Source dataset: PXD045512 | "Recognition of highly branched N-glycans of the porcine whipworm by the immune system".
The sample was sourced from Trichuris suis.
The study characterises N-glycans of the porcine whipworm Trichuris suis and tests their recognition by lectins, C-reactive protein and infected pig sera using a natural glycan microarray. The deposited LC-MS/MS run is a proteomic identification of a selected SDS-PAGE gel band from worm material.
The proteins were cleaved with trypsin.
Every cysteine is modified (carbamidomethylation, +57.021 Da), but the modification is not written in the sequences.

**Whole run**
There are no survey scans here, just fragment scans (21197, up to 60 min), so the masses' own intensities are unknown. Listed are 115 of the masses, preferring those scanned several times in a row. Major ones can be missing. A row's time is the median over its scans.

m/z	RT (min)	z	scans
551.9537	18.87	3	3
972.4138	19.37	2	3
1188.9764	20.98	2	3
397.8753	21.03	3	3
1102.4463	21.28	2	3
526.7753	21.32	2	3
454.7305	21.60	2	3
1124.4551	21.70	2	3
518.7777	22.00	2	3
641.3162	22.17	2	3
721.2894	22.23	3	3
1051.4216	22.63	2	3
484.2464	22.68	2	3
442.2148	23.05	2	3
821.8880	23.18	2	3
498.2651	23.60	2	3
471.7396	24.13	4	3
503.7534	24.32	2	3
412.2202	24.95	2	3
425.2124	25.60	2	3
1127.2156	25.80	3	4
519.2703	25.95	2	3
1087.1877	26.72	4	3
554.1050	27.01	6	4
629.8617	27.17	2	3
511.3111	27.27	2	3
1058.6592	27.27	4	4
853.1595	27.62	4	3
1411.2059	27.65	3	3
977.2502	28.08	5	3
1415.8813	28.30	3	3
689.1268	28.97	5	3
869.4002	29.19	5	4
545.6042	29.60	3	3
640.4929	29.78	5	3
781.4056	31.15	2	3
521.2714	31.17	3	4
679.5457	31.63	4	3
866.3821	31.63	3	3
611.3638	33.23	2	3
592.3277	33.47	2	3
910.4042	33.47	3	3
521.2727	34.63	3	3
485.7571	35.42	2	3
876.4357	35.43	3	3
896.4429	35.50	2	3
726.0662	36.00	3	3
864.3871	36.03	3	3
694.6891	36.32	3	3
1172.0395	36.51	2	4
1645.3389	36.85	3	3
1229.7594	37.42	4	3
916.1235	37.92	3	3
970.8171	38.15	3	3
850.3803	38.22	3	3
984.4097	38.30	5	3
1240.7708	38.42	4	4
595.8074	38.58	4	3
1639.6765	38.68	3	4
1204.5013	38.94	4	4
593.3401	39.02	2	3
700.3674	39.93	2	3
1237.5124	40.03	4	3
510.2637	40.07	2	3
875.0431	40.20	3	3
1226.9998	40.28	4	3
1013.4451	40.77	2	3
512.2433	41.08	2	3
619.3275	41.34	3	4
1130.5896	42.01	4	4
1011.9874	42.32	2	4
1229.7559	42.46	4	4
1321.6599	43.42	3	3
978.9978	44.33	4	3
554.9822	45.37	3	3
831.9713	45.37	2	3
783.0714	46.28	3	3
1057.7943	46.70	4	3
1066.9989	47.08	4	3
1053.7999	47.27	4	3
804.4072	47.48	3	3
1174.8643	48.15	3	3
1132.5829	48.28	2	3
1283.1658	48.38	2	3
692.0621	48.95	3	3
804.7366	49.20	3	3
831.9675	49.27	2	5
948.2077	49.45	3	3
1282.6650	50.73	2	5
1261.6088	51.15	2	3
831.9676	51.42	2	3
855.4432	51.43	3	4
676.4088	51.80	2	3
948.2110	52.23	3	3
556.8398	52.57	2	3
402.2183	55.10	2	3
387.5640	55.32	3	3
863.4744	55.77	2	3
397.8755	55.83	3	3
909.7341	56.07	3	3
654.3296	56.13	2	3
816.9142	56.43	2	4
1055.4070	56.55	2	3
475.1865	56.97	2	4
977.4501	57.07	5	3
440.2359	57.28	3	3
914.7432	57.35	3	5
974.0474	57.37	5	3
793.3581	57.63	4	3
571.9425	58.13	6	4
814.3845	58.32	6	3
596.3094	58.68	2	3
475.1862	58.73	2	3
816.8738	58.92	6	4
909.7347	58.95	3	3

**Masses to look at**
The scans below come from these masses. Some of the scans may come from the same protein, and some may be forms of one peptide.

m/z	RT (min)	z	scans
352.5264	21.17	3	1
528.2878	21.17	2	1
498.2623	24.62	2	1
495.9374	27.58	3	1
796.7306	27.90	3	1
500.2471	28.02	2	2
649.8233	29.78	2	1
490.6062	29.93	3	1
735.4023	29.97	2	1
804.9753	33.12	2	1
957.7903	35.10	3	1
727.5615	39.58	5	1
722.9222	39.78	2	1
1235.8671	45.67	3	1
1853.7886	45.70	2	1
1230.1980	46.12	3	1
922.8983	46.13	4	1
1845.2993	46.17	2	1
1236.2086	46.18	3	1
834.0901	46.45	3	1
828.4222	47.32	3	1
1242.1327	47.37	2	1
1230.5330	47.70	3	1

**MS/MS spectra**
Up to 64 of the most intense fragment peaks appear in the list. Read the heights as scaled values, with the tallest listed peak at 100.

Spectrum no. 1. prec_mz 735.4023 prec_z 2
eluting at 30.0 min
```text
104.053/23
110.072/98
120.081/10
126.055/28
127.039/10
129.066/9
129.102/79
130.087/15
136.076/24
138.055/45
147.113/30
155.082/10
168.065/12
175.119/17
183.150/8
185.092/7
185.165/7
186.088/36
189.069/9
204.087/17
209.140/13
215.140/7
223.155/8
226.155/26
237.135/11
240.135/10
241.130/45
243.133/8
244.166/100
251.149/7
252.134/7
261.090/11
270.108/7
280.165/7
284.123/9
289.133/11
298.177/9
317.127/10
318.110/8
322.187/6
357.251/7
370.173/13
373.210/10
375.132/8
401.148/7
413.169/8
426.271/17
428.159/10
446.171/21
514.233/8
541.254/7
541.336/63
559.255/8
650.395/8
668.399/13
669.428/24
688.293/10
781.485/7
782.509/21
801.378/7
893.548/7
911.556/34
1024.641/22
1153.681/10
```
Fragment annotation:
- y1+, 147.11
- y2+, 244.17
- y3+, 357.25
- y5+, 541.34
- y6+, 669.43
- y7+, 782.51
- y8+, 911.56
- y9+, 1024.64
- y10+, 1153.68
- b2+, 129.07
- b3+, 186.09
- b4+, 317.13
- b5+, 446.17
- b6+, 559.26
- b7+, 688.29
- b8+, 801.38
- y1-H2O+, 129.10
- y1-NH3+, 130.09
- y2-H2O+, 226.16
- y4-H2O+, 426.27
- y8-H2O+, 893.55
- b5-H2O+, 428.16
- a4+, 289.13
- int(PS), 185.09
- int(GM), 189.07
- int(EI-CO), 215.14
- int(EI), 243.13
- int(ME), 261.09
- int(PSL-H2O), 280.17
- int(PSL), 298.18
- int(GME), 318.11
- int(GGME), 375.13
- immonium M, 104.05
Shortlist:
1. AGGMEIELKPSLPK (0.99)
Source protein: ZP domain-containing protein (M513_07991, A0A085M1J5)

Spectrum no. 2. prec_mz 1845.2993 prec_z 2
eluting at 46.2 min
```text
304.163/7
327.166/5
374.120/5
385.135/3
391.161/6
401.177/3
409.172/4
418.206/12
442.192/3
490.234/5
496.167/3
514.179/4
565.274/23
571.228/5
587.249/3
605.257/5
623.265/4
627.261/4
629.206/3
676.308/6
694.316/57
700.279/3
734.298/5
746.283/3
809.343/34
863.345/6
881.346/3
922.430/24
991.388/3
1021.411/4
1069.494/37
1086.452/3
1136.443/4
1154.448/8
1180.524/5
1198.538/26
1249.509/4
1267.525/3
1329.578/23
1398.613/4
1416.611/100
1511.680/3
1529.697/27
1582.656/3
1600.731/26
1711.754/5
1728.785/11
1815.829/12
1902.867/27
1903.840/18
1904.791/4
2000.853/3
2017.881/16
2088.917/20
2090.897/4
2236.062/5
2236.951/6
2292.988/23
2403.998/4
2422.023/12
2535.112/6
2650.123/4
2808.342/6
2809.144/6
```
Fragment annotation:
- y2+, 304.16
- y3+, 418.21
- y4+, 565.27
- y5+, 694.32
- y6+, 809.34
- y7+, 922.43
- y8+, 1069.49
- y9+, 1198.54
- y10+, 1329.58
- y11+, 1416.61
- y12+, 1529.70
- y13+, 1600.73
- y14+, 1728.79
- y15+, 1815.83
- y16+, 1902.87
- y17+, 2017.88
- y18+, 2088.92
- y20+, 2292.99
- y21+, 2422.02
- y22+, 2535.11
- b4+, 409.17
- b6+, 623.27
- b8+, 881.35
- b11+, 1154.45
- b12+, 1267.53
- y3-NH3+, 401.18
- y5-H2O+, 676.31
- y9-H2O+, 1180.52
- y11-H2O+, 1398.61
- y12-H2O+, 1511.68
- y14-NH3+, 1711.75
- y17-NH3+, 2000.85
- b4-H2O+, 391.16
- b5-H2O+, 490.23
- b6-H2O+, 605.26
- b7-H2O+, 734.30
- b8-H2O+, 863.35
- b10-H2O+, 1021.41
- b11-H2O+, 1136.44
- b12-H2O+, 1249.51
- b15-H2O+, 1582.66
- int(DEE), 374.12
Shortlist:
1. YSGTVDEEGTDIEGFADSSQAISMEFLDEFNER isolated at M+1 (0.99)
Source protein: ZP domain-containing protein (M513_07991, A0A085M1J5)

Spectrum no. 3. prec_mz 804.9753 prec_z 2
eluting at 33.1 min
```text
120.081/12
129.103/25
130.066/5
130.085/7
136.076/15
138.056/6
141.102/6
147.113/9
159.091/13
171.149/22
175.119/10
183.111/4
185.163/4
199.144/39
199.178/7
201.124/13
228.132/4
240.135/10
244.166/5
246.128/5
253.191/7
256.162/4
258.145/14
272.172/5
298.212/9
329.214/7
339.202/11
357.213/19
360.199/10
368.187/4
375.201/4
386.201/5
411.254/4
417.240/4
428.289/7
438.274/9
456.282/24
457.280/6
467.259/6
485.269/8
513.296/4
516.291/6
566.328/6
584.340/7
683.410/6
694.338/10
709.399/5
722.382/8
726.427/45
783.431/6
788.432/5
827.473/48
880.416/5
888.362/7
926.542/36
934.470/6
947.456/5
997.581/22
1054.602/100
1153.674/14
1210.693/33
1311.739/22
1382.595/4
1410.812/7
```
Fragment annotation:
- y1+, 175.12
- y4+, 360.20
- y6+, 516.29
- y8+, 726.43
- y9+, 827.47
- y10+, 926.54
- y11+, 997.58
- y12+, 1054.60
- y13+, 1153.67
- y14+, 1210.69
- y15+, 1311.74
- y16+, 1410.81
- b2+, 199.14
- b3+, 298.21
- b5+, 456.28
- b8+, 683.41
- y8-NH3+, 709.40
- b5-H2O+, 438.27
- a2+, 171.15
- a5+, 428.29
- int(VT-H2O), 183.11
- int(VT), 201.12
- int(VGA), 228.13
- int(VTG-H2O), 240.14
- int(VTG), 258.15
- int(VVTG), 357.21
Shortlist:
1. VVVTGVGAVTPLGVGAGR (0.99)
Source protein: 3-oxoacyl-[acyl-carrier-protein] synthase (M513_12641, A0A085N3R4)

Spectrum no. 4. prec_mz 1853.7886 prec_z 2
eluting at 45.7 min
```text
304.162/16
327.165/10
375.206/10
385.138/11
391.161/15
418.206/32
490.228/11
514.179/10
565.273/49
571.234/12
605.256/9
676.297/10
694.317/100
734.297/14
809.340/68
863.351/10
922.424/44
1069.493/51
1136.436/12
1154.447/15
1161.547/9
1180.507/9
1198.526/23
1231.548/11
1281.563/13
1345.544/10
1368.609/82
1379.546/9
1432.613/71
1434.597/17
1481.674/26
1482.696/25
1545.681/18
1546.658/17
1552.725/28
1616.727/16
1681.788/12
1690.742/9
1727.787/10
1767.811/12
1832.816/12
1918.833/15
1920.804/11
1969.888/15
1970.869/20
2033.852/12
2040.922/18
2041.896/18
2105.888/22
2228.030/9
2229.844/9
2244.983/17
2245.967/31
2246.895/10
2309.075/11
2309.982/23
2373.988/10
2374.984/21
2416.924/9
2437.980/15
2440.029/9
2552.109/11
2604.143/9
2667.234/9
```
Fragment annotation:
- y2+, 304.16
- y3+, 418.21
- y4+, 565.27
- y5+, 694.32
- y6+, 809.34
- y7+, 922.42
- y8+, 1069.49
- y9+, 1198.53
- y11+, 1432.61
- y12+, 1545.68
- y13+, 1616.73
- y15+, 1832.82
- y18+, 2105.89
- y20+, 2309.98
- y22+, 2552.11
- b11+, 1154.45
- y5-H2O+, 676.30
- y11-CH4SO+, 1368.61
- y13-CH4SO+, 1552.73
- y17-CH4SO+, 1970.87
- y18-CH4SO+, 2041.90
- b4-H2O+, 391.16
- b5-H2O+, 490.23
- b6-H2O+, 605.26
- b7-H2O+, 734.30
- b8-H2O+, 863.35
- b11-H2O+, 1136.44
Shortlist:
1. YSGTVDEEGTDIEGFADSSQ(+0.98)AISM(+15.99)EFLDEFNER isolated at M+1 (0.85)
2. YSGTVDEEGTDIEGFADSSQAISM(+15.99)EFLDEFNER isolated at M+2 (0.05)
A deamidated peptide is hard to tell from a heavier isotope of the unmodified one.
Source protein: ZP domain-containing protein (M513_07991, A0A085M1J5)

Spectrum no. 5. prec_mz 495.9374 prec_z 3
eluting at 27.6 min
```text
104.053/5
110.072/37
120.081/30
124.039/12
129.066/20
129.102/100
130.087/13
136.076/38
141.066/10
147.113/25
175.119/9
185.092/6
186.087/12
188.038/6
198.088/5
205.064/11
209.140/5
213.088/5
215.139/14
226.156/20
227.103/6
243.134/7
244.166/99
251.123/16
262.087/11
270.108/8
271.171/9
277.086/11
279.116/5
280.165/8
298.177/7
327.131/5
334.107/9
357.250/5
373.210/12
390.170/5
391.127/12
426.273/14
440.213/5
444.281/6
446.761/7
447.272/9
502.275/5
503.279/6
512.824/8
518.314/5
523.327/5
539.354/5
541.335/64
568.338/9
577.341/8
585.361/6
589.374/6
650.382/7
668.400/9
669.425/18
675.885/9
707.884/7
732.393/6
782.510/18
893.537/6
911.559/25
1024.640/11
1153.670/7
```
Relative to scan 1, this peptide measures about 16.00 Da heavier. Shared peaks include that scan's y1+, y2+, y3+, y5+, y6+, y7+, y8+ and y9+.
Fragment annotation:
- y1+, 147.11
- y2+, 244.17
- y3+, 357.25
- y4+, 444.28
- y5+, 541.34
- y5++, 271.17
- y6+, 669.43
- y7+, 782.51
- y8+, 911.56
- y9+, 1024.64
- y9++, 512.82
- y10++, 577.34
- y13++, 707.88
- b2+, 129.07
- b3+, 186.09
- y1-H2O+, 129.10
- y1-NH3+, 130.09
- y2-H2O+, 226.16
- y4-H2O+, 426.27
- y5-H2O+, 523.33
- y8-H2O+, 893.54
- y8-H2O++, 447.27
- y10-H2O++, 568.34
- y13-CH4SO++, 675.89
- int(PS), 185.09
- int(GM(+15.99)), 205.06
- int(EI-CO), 215.14
- int(EI), 243.13
- int(GGM(+15.99)), 262.09
- int(M(+15.99)E), 277.09
- int(PSL-H2O), 280.17
- int(PSL), 298.18
- int(GM(+15.99)E), 334.11
- int(M(+15.99)EI), 390.17
- int(GGM(+15.99)E), 391.13
- immonium M, 104.05
Shortlist:
1. AGGM(+15.99)EIELKPSLPK (0.99)
Source protein: ZP domain-containing protein (M513_07991, A0A085M1J5)

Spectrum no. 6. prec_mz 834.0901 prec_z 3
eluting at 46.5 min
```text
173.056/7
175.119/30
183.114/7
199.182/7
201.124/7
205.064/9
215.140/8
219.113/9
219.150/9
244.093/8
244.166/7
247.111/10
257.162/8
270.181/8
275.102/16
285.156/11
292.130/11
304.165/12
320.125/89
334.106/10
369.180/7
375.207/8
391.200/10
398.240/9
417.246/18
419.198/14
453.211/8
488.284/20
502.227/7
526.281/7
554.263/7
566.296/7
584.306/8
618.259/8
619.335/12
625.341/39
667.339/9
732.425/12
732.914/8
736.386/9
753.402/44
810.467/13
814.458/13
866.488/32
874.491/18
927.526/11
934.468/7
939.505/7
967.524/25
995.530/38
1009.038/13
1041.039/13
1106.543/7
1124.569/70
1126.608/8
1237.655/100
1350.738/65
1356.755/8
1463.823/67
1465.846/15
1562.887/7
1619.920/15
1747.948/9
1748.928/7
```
Fragment annotation:
- y1+, 175.12
- y2+, 304.17
- y3+, 417.25
- y4+, 488.28
- y5+, 625.34
- y6+, 753.40
- y7+, 866.49
- y8+, 995.53
- y9+, 1124.57
- y10+, 1237.66
- y10++, 619.34
- y11+, 1350.74
- y12+, 1463.82
- y12++, 732.43
- y13+, 1562.89
- y14+, 1619.92
- y14++, 810.47
- y16++, 874.49
- y18++, 967.52
- y19++, 1041.04
- b2+, 173.06
- b3+, 320.13
- b4+, 419.20
- y19-CH4SO++, 1009.04
- b5-CH4SO+, 502.23
- a3+, 292.13
- a4+, 391.20
- int(M(+15.99)G), 205.06
- int(GEG), 244.09
- int(VM(+15.99)), 247.11
- int(GVL), 270.18
- int(GAGV), 285.16
- int(M(+15.99)GE), 334.11
Shortlist:
1. DGFVM(+15.99)GEGAGVLILEELQHALER isolated at M+1 (0.99)
Source protein: 3-oxoacyl-[acyl-carrier-protein] synthase (M513_12641, A0A085N3R4)

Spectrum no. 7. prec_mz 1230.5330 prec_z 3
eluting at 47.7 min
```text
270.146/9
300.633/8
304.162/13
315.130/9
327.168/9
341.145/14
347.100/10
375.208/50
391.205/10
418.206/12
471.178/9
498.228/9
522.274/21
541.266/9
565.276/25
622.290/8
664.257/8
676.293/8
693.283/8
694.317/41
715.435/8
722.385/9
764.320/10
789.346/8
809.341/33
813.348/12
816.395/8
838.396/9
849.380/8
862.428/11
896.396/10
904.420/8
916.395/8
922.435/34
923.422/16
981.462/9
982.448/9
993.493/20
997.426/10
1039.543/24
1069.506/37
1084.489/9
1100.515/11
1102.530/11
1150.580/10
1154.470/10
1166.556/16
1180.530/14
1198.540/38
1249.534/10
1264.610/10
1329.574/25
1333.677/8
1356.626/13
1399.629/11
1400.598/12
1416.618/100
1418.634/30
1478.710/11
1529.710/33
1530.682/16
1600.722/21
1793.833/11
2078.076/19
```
Fragment annotation:
- y2+, 304.16
- y3+, 418.21
- y4+, 565.28
- y5+, 694.32
- y6+, 809.34
- y7+, 922.44
- y8+, 1069.51
- y9+, 1198.54
- y10+, 1329.57
- y11+, 1416.62
- y12+, 1529.71
- y13+, 1600.72
- b11+, 1154.47
- y5-H2O+, 676.29
- y7-H2O+, 904.42
- y9-H2O+, 1180.53
- b12-H2O+, 1249.53
Shortlist:
1. YSGTVDEEGTDIEGFADSSQAISMEFLDEFNER isolated at M+1 (0.90)
Source protein: ZP domain-containing protein (M513_07991, A0A085M1J5)

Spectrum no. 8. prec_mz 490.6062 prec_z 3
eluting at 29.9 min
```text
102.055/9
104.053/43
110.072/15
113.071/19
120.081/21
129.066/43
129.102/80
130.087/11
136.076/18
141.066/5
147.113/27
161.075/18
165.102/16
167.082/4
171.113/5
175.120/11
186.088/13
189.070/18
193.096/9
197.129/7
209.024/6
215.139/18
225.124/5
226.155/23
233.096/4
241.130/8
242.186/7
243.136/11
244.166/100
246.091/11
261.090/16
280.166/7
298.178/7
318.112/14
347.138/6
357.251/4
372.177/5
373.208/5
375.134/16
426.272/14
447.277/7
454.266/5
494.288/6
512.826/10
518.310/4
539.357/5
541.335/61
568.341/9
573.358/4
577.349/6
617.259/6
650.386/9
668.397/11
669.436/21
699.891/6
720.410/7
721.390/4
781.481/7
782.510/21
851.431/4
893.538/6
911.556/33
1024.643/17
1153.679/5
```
Same neutral mass as scan 1, in a different charge state and at about the same time. Recurring here: scan 1's y2+, y3+, y5+, y6+, y7+, y8+, y9+ and y10+.
Fragment annotation:
- y1+, 147.11
- y2+, 244.17
- y3+, 357.25
- y5+, 541.34
- y6+, 669.44
- y7+, 782.51
- y8+, 911.56
- y9+, 1024.64
- y9++, 512.83
- y10+, 1153.68
- y10++, 577.35
- y13++, 699.89
- b2+, 129.07
- b3+, 186.09
- y1-H2O+, 129.10
- y1-NH3+, 130.09
- y2-H2O+, 226.16
- y4-H2O+, 426.27
- y8-H2O+, 893.54
- y8-H2O++, 447.28
- y10-H2O++, 568.34
- int(GM-CO), 161.08
- int(GM), 189.07
- int(EI-CO), 215.14
- int(EI-H2O), 225.12
- int(ME-CO), 233.10
- int(LK), 242.19
- int(EI), 243.14
- int(GGM), 246.09
- int(ME), 261.09
- int(PSL-H2O), 280.17
- int(PSL), 298.18
- int(GME), 318.11
- int(EIE), 372.18
- int(GGME), 375.13
- immonium E, 102.06
- immonium M, 104.05
Shortlist:
1. AGGMEIELKPSLPK (0.99)
Source protein: ZP domain-containing protein (M513_07991, A0A085M1J5)

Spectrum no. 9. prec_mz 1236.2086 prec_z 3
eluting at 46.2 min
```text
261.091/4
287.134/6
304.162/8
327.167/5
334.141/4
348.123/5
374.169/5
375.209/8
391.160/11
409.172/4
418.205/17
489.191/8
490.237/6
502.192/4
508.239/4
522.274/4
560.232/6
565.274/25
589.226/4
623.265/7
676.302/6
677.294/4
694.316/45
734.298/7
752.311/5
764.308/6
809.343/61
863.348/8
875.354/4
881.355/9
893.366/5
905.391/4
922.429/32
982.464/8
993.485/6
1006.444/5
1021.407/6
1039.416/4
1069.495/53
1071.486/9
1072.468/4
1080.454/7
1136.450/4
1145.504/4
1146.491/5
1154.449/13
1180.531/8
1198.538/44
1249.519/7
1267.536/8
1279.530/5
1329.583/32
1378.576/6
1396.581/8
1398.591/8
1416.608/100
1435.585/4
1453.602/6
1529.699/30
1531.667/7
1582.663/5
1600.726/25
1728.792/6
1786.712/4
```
Fragment annotation:
- y2+, 304.16
- y3+, 418.21
- y4+, 565.27
- y5+, 694.32
- y6+, 809.34
- y7+, 922.43
- y8+, 1069.50
- y9+, 1198.54
- b4+, 409.17
- b5+, 508.24
- b6+, 623.27
- b7+, 752.31
- b8+, 881.36
- b10+, 1039.42
- b11+, 1154.45
- b12+, 1267.54
- b13+, 1396.58
- b14+, 1453.60
- y2-NH3+, 287.13
- y5-H2O+, 676.30
- y5-NH3+, 677.29
- y9-H2O+, 1180.53
- y20-NH3++, 1146.49
- b4-H2O+, 391.16
- b7-H2O+, 734.30
- b8-H2O+, 863.35
- b10-H2O+, 1021.41
- b12-H2O+, 1249.52
- b13-H2O+, 1378.58
- b14-H2O+, 1435.59
- b15-H2O+, 1582.66
- int(EGF), 334.14
- int(SSQA), 374.17
Shortlist:
1. YSGTVDEEGTDIEGFADSSQAISM(+15.99)EFLDEFNER isolated at M+2 (0.90)
Source protein: ZP domain-containing protein (M513_07991, A0A085M1J5)

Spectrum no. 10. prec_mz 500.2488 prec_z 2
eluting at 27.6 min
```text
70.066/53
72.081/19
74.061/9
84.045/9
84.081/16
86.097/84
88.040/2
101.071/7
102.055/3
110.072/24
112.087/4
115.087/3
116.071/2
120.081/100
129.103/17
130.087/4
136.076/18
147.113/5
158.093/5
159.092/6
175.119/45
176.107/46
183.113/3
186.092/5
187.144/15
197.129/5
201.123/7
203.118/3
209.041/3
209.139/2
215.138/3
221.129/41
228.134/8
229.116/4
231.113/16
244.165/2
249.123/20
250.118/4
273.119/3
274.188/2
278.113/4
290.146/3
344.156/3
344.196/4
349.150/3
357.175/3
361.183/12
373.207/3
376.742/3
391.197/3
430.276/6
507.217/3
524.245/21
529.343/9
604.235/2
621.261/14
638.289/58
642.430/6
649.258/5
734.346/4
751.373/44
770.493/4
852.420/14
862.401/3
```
Fragment annotation:
- y1+, 175.12
- y2+, 290.15
- y3+, 361.18
- y4+, 524.25
- y5+, 638.29
- y6+, 751.37
- y7+, 852.42
- b2+, 249.12
- y1-NH3+, 158.09
- y2-NH3+, 273.12
- y3-NH3+, 344.16
- y4-NH3+, 507.22
- y5-NH3+, 621.26
- y6-NH3+, 734.35
- b2-H2O+, 231.11
- b3-H2O+, 344.20
- a2+, 221.13
- int(TI-CO), 187.14
- int(TI-H2O), 197.13
- int(TI), 215.14
- int(IN), 228.13
- int(NY-CO), 250.12
- int(NY), 278.11
- int(NYA), 349.15
- int(INY), 391.20
- immonium T, 74.06
- immonium L/I, 86.10
- immonium D, 88.04
- immonium R-NH3, 112.09
- immonium F, 120.08
- immonium Y, 136.08
Shortlist:
1. FTINYADR (0.99)
Source protein: ZP domain-containing protein (M513_07991, A0A085M1J5)

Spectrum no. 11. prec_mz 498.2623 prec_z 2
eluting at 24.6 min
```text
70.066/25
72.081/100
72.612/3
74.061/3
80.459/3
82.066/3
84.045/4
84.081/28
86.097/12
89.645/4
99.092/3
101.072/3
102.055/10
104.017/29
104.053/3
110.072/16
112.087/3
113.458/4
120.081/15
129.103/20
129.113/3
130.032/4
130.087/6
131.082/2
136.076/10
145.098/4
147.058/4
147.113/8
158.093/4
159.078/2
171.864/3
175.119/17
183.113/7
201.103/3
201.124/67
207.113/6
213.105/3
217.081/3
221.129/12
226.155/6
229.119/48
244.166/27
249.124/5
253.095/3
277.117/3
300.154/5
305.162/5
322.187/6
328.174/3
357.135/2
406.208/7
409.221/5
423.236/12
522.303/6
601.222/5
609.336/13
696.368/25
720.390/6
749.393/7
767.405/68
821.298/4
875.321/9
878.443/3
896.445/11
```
Fragment annotation:
- y1+, 175.12
- y2+, 322.19
- y3+, 423.24
- y4+, 522.30
- y5+, 609.34
- y6+, 696.37
- y7+, 767.41
- y8+, 896.45
- b2+, 229.12
- b3+, 300.15
- y1-NH3+, 158.09
- y2-NH3+, 305.16
- y3-NH3+, 406.21
- y7-H2O+, 749.39
- y8-H2O+, 878.44
- a2+, 201.12
- int(AS-CO), 131.08
- int(AS), 159.08
- int(TF-CO), 221.13
- int(TF), 249.12
- immonium V, 72.08
- immonium T, 74.06
- immonium E-H2O, 84.05
- immonium E, 102.06
- immonium R-NH3, 112.09
- immonium F, 120.08
- immonium R, 129.11
Shortlist:
1. VEASSVTFR (0.99)
Source protein: ZP domain-containing protein (M513_07991, A0A085M1J5)

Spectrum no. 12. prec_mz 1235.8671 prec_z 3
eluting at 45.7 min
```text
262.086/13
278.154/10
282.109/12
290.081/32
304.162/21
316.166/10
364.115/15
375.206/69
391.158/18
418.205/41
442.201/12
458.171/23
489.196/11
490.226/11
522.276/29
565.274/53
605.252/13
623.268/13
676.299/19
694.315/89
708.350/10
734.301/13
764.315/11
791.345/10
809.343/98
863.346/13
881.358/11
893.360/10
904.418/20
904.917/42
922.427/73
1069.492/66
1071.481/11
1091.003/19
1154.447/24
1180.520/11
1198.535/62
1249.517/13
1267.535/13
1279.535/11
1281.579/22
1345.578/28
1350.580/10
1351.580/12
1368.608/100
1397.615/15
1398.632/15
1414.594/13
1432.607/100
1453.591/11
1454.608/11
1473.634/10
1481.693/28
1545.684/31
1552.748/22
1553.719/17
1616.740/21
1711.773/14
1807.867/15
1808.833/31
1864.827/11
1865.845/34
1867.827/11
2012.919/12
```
Fragment annotation:
- y2+, 304.16
- y3+, 418.21
- y4+, 565.27
- y5+, 694.32
- y6+, 809.34
- y7+, 922.43
- y8+, 1069.49
- y9+, 1198.54
- y10+, 1345.58
- y11+, 1432.61
- y12+, 1545.68
- y13+, 1616.74
- b6+, 623.27
- b8+, 881.36
- b11+, 1154.45
- b12+, 1267.54
- b14+, 1453.59
- y5-H2O+, 676.30
- y7-H2O+, 904.42
- y9-H2O+, 1180.52
- y10-CH4SO+, 1281.58
- y11-CH4SO+, 1368.61
- y11-H2O+, 1414.59
- y12-CH4SO+, 1481.69
- b4-H2O+, 391.16
- b5-H2O+, 490.23
- b6-H2O+, 605.25
- b7-H2O+, 734.30
- b8-H2O+, 863.35
- b12-H2O+, 1249.52
- int(SM(+15.99)E), 364.12
Shortlist:
1. YSGTVDEEGTDIEGFADSSQAISM(+15.99)EFLDEFNER isolated at M+1 (0.95)
Source protein: ZP domain-containing protein (M513_07991, A0A085M1J5)

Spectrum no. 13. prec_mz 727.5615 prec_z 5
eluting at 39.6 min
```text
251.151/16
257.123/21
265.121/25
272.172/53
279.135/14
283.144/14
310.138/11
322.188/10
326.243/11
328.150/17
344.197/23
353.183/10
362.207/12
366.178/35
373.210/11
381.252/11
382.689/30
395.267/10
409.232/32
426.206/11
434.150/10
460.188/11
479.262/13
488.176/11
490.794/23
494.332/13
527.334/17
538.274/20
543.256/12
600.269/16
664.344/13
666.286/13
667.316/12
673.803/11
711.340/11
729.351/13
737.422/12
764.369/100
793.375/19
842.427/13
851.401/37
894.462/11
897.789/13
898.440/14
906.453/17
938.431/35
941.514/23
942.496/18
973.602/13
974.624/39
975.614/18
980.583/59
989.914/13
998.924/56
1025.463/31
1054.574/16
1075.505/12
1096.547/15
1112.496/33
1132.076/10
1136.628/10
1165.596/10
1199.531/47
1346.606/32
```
Fragment annotation:
- y2+, 272.17
- y3+, 409.23
- y4+, 538.27
- y5+, 667.32
- y6+, 764.37
- y6++, 382.69
- y7+, 851.40
- y7++, 426.21
- y8+, 938.43
- y9+, 1025.46
- y10+, 1112.50
- y11+, 1199.53
- y11++, 600.27
- y12+, 1346.61
- y12++, 673.80
- y17++, 998.92
- y17+++, 666.29
- b3+, 326.24
- b9+, 941.51
- y17-H2O++, 989.91
- b4-H2O+, 395.27
- b5-H2O+, 494.33
- b11-NH3+, 1136.63
- int(QQ), 257.12
- int(PET-H2O), 310.14
- int(PET), 328.15
Shortlist:
1. LVLSVSNNNLVQQILPETCYFSSSSSPEEHPR isolated at M+2 (0.75)
2. none of these (0.25)
Source protein: ZP domain-containing protein (M513_07991, A0A085M1J5), if the peptide is right

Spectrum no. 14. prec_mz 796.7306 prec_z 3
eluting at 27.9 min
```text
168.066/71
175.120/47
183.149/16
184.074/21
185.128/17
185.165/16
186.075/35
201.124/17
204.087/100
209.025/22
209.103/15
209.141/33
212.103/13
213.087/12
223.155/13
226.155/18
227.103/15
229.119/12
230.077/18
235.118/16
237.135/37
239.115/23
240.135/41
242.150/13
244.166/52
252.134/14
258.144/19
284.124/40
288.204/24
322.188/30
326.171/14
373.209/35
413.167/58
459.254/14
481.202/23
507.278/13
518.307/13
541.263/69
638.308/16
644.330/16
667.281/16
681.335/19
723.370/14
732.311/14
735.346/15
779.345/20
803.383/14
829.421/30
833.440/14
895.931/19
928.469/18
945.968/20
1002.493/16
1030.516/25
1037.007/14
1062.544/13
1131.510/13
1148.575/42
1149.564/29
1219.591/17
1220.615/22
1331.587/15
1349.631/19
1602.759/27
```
Fragment annotation:
- y5+, 507.28
- y6+, 644.33
- y8+, 829.42
- y9+, 928.47
- y11+, 1148.58
- y15+, 1602.76
- y20++, 1037.01
- b2+, 185.13
Shortlist:
1. ALMDAGVKPEEVGYVNAHATSTK (0.85)
2. none of these (0.15)
Source protein: 3-oxoacyl-[acyl-carrier-protein] synthase (M513_12641, A0A085N3R4)

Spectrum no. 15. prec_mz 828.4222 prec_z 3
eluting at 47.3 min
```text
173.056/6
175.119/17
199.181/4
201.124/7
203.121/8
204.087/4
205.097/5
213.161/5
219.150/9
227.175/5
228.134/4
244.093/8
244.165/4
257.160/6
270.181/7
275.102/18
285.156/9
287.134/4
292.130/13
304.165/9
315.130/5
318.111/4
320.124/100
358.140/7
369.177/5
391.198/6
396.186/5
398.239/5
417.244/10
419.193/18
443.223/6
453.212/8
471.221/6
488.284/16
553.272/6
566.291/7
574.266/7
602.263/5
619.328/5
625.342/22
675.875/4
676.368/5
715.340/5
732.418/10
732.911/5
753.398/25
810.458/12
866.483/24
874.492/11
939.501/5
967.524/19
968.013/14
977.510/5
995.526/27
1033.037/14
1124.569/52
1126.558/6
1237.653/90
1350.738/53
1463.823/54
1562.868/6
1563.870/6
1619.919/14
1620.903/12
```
Fragment annotation:
- y1+, 175.12
- y2+, 304.17
- y3+, 417.24
- y4+, 488.28
- y5+, 625.34
- y6+, 753.40
- y7+, 866.48
- y8+, 995.53
- y9+, 1124.57
- y10+, 1237.65
- y10++, 619.33
- y11+, 1350.74
- y11++, 675.88
- y12+, 1463.82
- y12++, 732.42
- y13+, 1562.87
- y14+, 1619.92
- y14++, 810.46
- y16++, 874.49
- y18++, 967.52
- y19++, 1033.04
- b2+, 173.06
- b3+, 320.12
- b4+, 419.19
- y2-NH3+, 287.13
- y8-H2O+, 977.51
- a3+, 292.13
- a4+, 391.20
- int(LI-CO), 199.18
- int(GF), 205.10
- int(VL), 213.16
- int(LI), 227.18
- int(AGV), 228.13
- int(GEG), 244.09
- int(GVL), 270.18
- int(GAGV), 285.16
- int(GEGA), 315.13
- int(MGE), 318.11
- y13+ isotope, 1563.87
Shortlist:
1. DGFVMGEGAGVLILEELQHALER (0.99)
Source protein: 3-oxoacyl-[acyl-carrier-protein] synthase (M513_12641, A0A085N3R4)

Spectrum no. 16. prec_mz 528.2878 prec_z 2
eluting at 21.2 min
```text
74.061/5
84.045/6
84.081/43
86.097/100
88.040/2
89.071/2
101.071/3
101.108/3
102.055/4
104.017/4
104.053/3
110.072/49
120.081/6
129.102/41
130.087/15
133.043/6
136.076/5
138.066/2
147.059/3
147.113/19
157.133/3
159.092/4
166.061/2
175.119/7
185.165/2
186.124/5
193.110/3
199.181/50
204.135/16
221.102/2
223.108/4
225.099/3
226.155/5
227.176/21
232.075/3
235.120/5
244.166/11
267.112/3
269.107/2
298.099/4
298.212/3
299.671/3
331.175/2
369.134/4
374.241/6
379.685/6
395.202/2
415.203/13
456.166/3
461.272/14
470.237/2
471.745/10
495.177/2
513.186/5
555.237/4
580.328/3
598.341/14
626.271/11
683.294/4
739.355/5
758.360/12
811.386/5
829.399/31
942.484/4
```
Fragment annotation:
- y1+, 147.11
- y2+, 204.14
- y4+, 374.24
- y5+, 461.27
- y6++, 299.67
- y7+, 758.36
- y7++, 379.69
- y8+, 829.40
- y8++, 415.20
- y9+, 942.48
- y9++, 471.75
- b2+, 227.18
- b3+, 298.21
- b7+, 739.36
- y1-H2O+, 129.10
- y1-NH3+, 130.09
- y2-H2O+, 186.12
- y8-H2O+, 811.39
- a2+, 199.18
- int(HS), 225.10
- int(AC), 232.08
- int(CH), 298.10
- int(ACH), 369.13
- int(HSGI), 395.20
- int(ACHS), 456.17
- immonium K-NH3, 84.08
- immonium L/I, 86.10
- immonium K, 101.11
- immonium H, 110.07
- immonium C(cam), 133.04
Shortlist:
1. LLACHSGIGK (0.99)
Source protein: 3-oxoacyl-[acyl-carrier-protein] synthase (M513_12641, A0A085N3R4)

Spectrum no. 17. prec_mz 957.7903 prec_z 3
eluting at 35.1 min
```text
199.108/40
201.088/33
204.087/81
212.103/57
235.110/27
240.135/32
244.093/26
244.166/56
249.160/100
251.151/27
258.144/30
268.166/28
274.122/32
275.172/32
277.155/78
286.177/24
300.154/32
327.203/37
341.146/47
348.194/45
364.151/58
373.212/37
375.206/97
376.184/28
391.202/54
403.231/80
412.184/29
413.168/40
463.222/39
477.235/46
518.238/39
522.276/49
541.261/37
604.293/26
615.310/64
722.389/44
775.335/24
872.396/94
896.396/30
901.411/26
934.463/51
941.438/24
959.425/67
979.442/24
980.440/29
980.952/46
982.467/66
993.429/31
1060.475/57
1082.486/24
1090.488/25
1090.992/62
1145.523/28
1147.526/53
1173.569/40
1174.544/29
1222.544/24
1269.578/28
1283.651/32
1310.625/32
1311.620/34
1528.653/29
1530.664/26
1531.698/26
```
Fragment annotation:
- y3+, 275.17
- y5+, 403.23
- y7+, 615.31
- y8+, 775.34
- y9+, 872.40
- y10+, 959.43
- y11+, 1060.48
- y12+, 1173.57
- y13+, 1310.63
- y20++, 980.44
- y22++, 1090.49
- b2+, 277.16
- b3+, 348.19
- b4+, 477.24
- y3-NH3+, 258.14
- a2+, 249.16
- int(DGA), 244.09
- int(AEV), 300.15
- int(PDGA), 341.15
- int(YAE), 364.15
- int(YAEV), 463.22
- y22++ isotope, 1090.99
- y13+ isotope, 1311.62
Shortlist:
1. IYAEVLGYGLSGDGYHLTSPCPDGAGAK isolated at M+3 (0.99)
Source protein: 3-oxoacyl-[acyl-carrier-protein] synthase (M513_12641, A0A085N3R4)

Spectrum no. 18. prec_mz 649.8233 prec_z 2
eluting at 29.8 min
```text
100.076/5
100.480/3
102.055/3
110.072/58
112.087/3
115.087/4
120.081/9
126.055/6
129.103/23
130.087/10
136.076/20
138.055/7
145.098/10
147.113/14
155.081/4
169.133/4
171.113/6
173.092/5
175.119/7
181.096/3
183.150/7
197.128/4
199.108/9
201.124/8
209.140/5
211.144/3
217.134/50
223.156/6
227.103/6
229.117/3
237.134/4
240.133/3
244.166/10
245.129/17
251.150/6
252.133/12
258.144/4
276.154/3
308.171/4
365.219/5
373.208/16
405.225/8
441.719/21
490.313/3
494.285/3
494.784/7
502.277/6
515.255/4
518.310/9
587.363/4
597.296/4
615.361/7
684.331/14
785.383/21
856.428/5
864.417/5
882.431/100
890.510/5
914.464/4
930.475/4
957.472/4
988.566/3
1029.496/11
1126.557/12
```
Fragment annotation:
- y1+, 175.12
- y5+, 597.30
- y6+, 684.33
- y7+, 785.38
- y8+, 882.43
- y8++, 441.72
- y9+, 1029.50
- y9++, 515.26
- y10+, 1126.56
- b2+, 173.09
- y8-H2O+, 864.42
- b2-H2O+, 155.08
- b3-H2O+, 252.13
- a2+, 145.10
- immonium R-NH3, 112.09
- immonium F, 120.08
Shortlist:
1. ATPFPTSSFTSR (0.99)
Source protein: 3-oxoacyl-[acyl-carrier-protein] synthase (M513_12641, A0A085N3R4)

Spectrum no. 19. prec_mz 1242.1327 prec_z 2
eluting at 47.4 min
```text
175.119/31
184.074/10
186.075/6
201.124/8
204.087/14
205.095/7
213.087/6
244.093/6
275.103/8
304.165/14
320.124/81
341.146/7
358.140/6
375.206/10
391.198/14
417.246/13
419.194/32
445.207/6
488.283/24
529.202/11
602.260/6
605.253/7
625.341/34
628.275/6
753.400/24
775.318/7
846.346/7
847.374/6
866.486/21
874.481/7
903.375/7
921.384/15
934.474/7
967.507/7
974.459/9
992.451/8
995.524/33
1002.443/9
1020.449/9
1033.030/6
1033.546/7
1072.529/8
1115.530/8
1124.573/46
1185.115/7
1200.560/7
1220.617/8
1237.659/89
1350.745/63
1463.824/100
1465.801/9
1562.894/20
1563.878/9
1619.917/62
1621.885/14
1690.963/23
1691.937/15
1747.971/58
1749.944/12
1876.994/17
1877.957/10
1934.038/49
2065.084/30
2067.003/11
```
The same neutral mass as scan 15, at another charge and at about the same time. The peaks in common include that scan's y9+, y10+, y11+, y12+, y13+, y14+, y16++ and y19++.
Fragment annotation:
- y1+, 175.12
- y2+, 304.17
- y3+, 417.25
- y4+, 488.28
- y5+, 625.34
- y6+, 753.40
- y7+, 866.49
- y8+, 995.52
- y9+, 1124.57
- y10+, 1237.66
- y11+, 1350.75
- y12+, 1463.82
- y13+, 1562.89
- y14+, 1619.92
- y15+, 1690.96
- y16+, 1747.97
- y16++, 874.48
- y17+, 1876.99
- y18+, 1934.04
- y19+, 2065.08
- y19++, 1033.03
- b3+, 320.12
- b4+, 419.19
- b10+, 921.38
- b11+, 1020.45
- b20+, 2067.00
- y10-NH3+, 1220.62
- b8-H2O+, 775.32
- b9-H2O+, 846.35
- b10-H2O+, 903.38
- b11-H2O+, 1002.44
- b12-H2O+, 1115.53
- a4+, 391.20
- a11+, 992.45
- int(GEG), 244.09
Shortlist:
1. DGFVMGEGAGVLILEELQHALER (0.99)
Source protein: 3-oxoacyl-[acyl-carrier-protein] synthase (M513_12641, A0A085N3R4)

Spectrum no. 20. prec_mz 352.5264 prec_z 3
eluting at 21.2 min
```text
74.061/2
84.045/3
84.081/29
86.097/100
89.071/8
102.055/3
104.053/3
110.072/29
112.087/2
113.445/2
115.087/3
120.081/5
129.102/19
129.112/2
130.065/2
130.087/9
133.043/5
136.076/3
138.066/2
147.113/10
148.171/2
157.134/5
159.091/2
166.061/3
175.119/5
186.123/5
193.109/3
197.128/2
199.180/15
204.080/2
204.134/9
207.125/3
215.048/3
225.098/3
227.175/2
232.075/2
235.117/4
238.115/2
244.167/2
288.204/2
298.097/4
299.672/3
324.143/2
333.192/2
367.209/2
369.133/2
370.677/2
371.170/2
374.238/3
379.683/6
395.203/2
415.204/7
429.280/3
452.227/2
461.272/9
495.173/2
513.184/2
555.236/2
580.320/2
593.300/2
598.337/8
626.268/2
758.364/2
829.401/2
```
Same neutral mass as scan 16, in a different charge state and at about the same time. Recurring here: that scan's y2+, y4+, y5+, y6++, y7+, y7++, y8+ and y8++.
Fragment annotation:
- y1+, 147.11
- y1++, 74.06
- y2+, 204.13
- y4+, 374.24
- y5+, 461.27
- y6+, 598.34
- y6++, 299.67
- y7+, 758.36
- y7++, 379.68
- y8+, 829.40
- y8++, 415.20
- b2+, 227.18
- y1-H2O+, 129.10
- y1-NH3+, 130.09
- y2-H2O+, 186.12
- y6-H2O+, 580.32
- y7-H2O++, 370.68
- y7-NH3++, 371.17
- a2+, 199.18
- int(AC-CO), 204.08
- int(HS), 225.10
- int(AC), 232.08
- int(CH), 298.10
- int(ACH), 369.13
- int(HSGI), 395.20
- immonium K-NH3, 84.08
- immonium L/I, 86.10
- immonium H, 110.07
- immonium C(cam), 133.04
Shortlist:
1. LLACHSGIGK (0.99)
Source protein: 3-oxoacyl-[acyl-carrier-protein] synthase (M513_12641, A0A085N3R4)

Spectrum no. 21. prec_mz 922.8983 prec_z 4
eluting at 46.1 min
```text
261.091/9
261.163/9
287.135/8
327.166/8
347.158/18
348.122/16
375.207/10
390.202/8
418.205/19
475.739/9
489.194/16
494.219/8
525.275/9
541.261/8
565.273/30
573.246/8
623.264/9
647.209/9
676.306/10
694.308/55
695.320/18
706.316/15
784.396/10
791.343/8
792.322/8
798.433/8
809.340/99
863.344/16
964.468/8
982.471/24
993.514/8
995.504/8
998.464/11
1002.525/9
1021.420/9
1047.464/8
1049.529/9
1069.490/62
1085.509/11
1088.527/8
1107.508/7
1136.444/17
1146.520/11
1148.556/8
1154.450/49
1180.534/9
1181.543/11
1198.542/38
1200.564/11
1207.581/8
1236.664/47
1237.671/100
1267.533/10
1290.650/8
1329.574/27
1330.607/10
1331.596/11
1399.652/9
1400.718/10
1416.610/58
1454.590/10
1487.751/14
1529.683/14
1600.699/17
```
Fragment annotation:
- y3+, 418.21
- y4+, 565.27
- y5+, 694.31
- y6+, 809.34
- y8+, 1069.49
- y9+, 1198.54
- y10+, 1329.57
- y11+, 1416.61
- y12+, 1529.68
- y13+, 1600.70
- b6+, 623.26
- b11+, 1154.45
- b12+, 1267.53
- y2-NH3+, 287.14
- y5-H2O+, 676.31
- y6-H2O+, 791.34
- y6-NH3+, 792.32
- y9-H2O+, 1180.53
- b8-H2O+, 863.34
- b10-H2O+, 1021.42
- b11-H2O+, 1136.44
- int(ME), 261.09
- int(SME), 348.12
- int(EFL), 390.20
- y9-H2O+ isotope, 1181.54
Shortlist:
1. YSGTVDEEGTDIEGFADSSQAISMEFLDEFNER (0.90)
Source protein: ZP domain-containing protein (M513_07991, A0A085M1J5)

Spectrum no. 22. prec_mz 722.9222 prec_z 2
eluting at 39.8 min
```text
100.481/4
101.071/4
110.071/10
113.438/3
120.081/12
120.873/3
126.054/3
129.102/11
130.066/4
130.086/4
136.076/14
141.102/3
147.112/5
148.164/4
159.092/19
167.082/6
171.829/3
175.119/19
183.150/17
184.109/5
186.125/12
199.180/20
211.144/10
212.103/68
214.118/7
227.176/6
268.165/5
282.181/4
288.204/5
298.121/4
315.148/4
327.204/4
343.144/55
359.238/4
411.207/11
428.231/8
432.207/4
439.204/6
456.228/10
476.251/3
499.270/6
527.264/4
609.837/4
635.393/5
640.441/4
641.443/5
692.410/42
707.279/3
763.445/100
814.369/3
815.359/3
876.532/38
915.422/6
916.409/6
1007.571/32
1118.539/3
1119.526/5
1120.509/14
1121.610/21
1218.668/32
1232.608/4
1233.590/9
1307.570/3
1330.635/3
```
Fragment annotation:
- y1+, 175.12
- y2+, 288.20
- y3+, 359.24
- y5+, 635.39
- y6+, 692.41
- y7+, 763.45
- y8+, 876.53
- y9+, 1007.57
- y10+, 1121.61
- y11+, 1218.67
- y11++, 609.84
- b2+, 227.18
- a2+, 199.18
- int(LP-CO), 183.15
- int(PN-CO), 184.11
- int(LP), 211.14
- int(PN), 212.10
- int(PNM), 343.14
- int(LPNM), 456.23
- int(PNMIA), 527.26
- immonium Y, 136.08
Shortlist:
1. ILPNMIAGYLAIR (0.99)
Source protein: 3-oxoacyl-[acyl-carrier-protein] synthase (M513_12641, A0A085N3R4)

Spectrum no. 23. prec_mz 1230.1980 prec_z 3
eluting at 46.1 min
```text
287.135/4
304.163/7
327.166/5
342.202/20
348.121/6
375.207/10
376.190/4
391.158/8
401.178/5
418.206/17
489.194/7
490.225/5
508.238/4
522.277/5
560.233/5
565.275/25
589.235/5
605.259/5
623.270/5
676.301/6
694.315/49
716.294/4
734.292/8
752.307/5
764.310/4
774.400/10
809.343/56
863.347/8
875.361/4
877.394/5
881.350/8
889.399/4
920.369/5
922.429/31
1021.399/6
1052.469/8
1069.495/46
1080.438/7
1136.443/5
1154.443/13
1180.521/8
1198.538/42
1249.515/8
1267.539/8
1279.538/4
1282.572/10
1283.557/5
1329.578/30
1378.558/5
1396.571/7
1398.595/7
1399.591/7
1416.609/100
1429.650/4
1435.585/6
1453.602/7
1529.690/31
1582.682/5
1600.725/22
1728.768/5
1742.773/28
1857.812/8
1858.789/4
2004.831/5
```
The same neutral mass as scan 21, in a different charge state and at about the same time. Recurring here: that scan's y5+, y6+, y8+, y9+, y10+, y11+, y12+ and y13+.
Fragment annotation:
- y2+, 304.16
- y3+, 418.21
- y4+, 565.28
- y5+, 694.32
- y6+, 809.34
- y7+, 922.43
- y8+, 1069.50
- y9+, 1198.54
- y10+, 1329.58
- y11+, 1416.61
- y12+, 1529.69
- y13+, 1600.73
- y14+, 1728.77
- b5+, 508.24
- b6+, 623.27
- b7+, 752.31
- b8+, 881.35
- b11+, 1154.44
- b12+, 1267.54
- b13+, 1396.57
- b14+, 1453.60
- y2-NH3+, 287.14
- y3-NH3+, 401.18
- y5-H2O+, 676.30
- y8-NH3+, 1052.47
- y9-H2O+, 1180.52
- y11-H2O+, 1398.60
- y11-NH3+, 1399.59
- b4-H2O+, 391.16
- b5-H2O+, 490.23
- b6-H2O+, 605.26
- b7-H2O+, 734.29
- b8-H2O+, 863.35
- b9-H2O+, 920.37
- b10-H2O+, 1021.40
- b11-H2O+, 1136.44
- b12-H2O+, 1249.52
- b13-H2O+, 1378.56
- b14-H2O+, 1435.59
- b15-H2O+, 1582.68
- int(SME), 348.12
Shortlist:
1. YSGTVDEEGTDIEGFADSSQAISMEFLDEFNER (0.99)
Source protein: ZP domain-containing protein (M513_07991, A0A085M1J5)

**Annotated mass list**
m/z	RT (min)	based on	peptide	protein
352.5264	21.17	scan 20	LLACHSGIGK	3-oxoacyl-[acyl-carrier-protein] synthase (A0A085N3R4)
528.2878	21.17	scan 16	LLACHSGIGK	3-oxoacyl-[acyl-carrier-protein] synthase (A0A085N3R4)
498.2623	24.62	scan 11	VEASSVTFR	ZP domain-containing protein (A0A085M1J5)
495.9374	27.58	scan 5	AGGM(+15.99)EIELKPSLPK	ZP domain-containing protein (A0A085M1J5)
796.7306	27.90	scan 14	ALMDAGVKPEEVGYVNAHATSTK	3-oxoacyl-[acyl-carrier-protein] synthase (A0A085N3R4)
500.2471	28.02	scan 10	FTINYADR	ZP domain-containing protein (A0A085M1J5)
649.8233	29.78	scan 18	ATPFPTSSFTSR	3-oxoacyl-[acyl-carrier-protein] synthase (A0A085N3R4)
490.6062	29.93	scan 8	AGGMEIELKPSLPK	ZP domain-containing protein (A0A085M1J5)
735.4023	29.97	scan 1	AGGMEIELKPSLPK	ZP domain-containing protein (A0A085M1J5)
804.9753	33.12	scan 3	VVVTGVGAVTPLGVGAGR	3-oxoacyl-[acyl-carrier-protein] synthase (A0A085N3R4)
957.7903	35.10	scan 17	IYAEVLGYGLSGDGYHLTSPCPDGAGAK isolated at M+3	3-oxoacyl-[acyl-carrier-protein] synthase (A0A085N3R4)
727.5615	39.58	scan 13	LVLSVSNNNLVQQILPETCYFSSSSSPEEHPR isolated at M+2 (uncertain)	ZP domain-containing protein (A0A085M1J5), if the peptide is right
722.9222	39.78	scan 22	ILPNMIAGYLAIR	3-oxoacyl-[acyl-carrier-protein] synthase (A0A085N3R4)
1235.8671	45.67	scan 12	YSGTVDEEGTDIEGFADSSQAISM(+15.99)EFLDEFNER isolated at M+1	ZP domain-containing protein (A0A085M1J5)
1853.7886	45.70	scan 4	YSGTVDEEGTDIEGFADSSQ(+0.98)AISM(+15.99)EFLDEFNER isolated at M+1	ZP domain-containing protein (A0A085M1J5)
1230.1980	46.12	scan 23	YSGTVDEEGTDIEGFADSSQAISMEFLDEFNER	ZP domain-containing protein (A0A085M1J5)
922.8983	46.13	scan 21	YSGTVDEEGTDIEGFADSSQAISMEFLDEFNER	ZP domain-containing protein (A0A085M1J5)
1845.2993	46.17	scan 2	YSGTVDEEGTDIEGFADSSQAISMEFLDEFNER isolated at M+1	ZP domain-containing protein (A0A085M1J5)
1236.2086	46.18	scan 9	YSGTVDEEGTDIEGFADSSQAISM(+15.99)EFLDEFNER isolated at M+2	ZP domain-containing protein (A0A085M1J5)
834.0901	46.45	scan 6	DGFVM(+15.99)GEGAGVLILEELQHALER isolated at M+1	3-oxoacyl-[acyl-carrier-protein] synthase (A0A085N3R4)
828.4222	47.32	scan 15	DGFVMGEGAGVLILEELQHALER	3-oxoacyl-[acyl-carrier-protein] synthase (A0A085N3R4)
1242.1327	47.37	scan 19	DGFVMGEGAGVLILEELQHALER	3-oxoacyl-[acyl-carrier-protein] synthase (A0A085N3R4)
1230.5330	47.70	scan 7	YSGTVDEEGTDIEGFADSSQAISMEFLDEFNER isolated at M+1	ZP domain-containing protein (A0A085M1J5)

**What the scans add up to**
- Scans 1, 2, 4, 5, 7, 8, 9, 10, 11, 12, 21 and 23: 4 peptides of ZP domain-containing protein (M513_07991, A0A085M1J5). These scans cover residues 115-128, 158-165, 210-218 and 228-260 of its 523 residues. Scan 13 may belong here too.
- Scans 3, 6, 14, 15, 16, 17, 18, 19, 20 and 22: 7 peptides of 3-oxoacyl-[acyl-carrier-protein] synthase (M513_12641, A0A085N3R4). These scans cover residues 13-30, 35-44, 151-163, 242-264, 268-295, 301-323 and 405-416 of its 440 residues.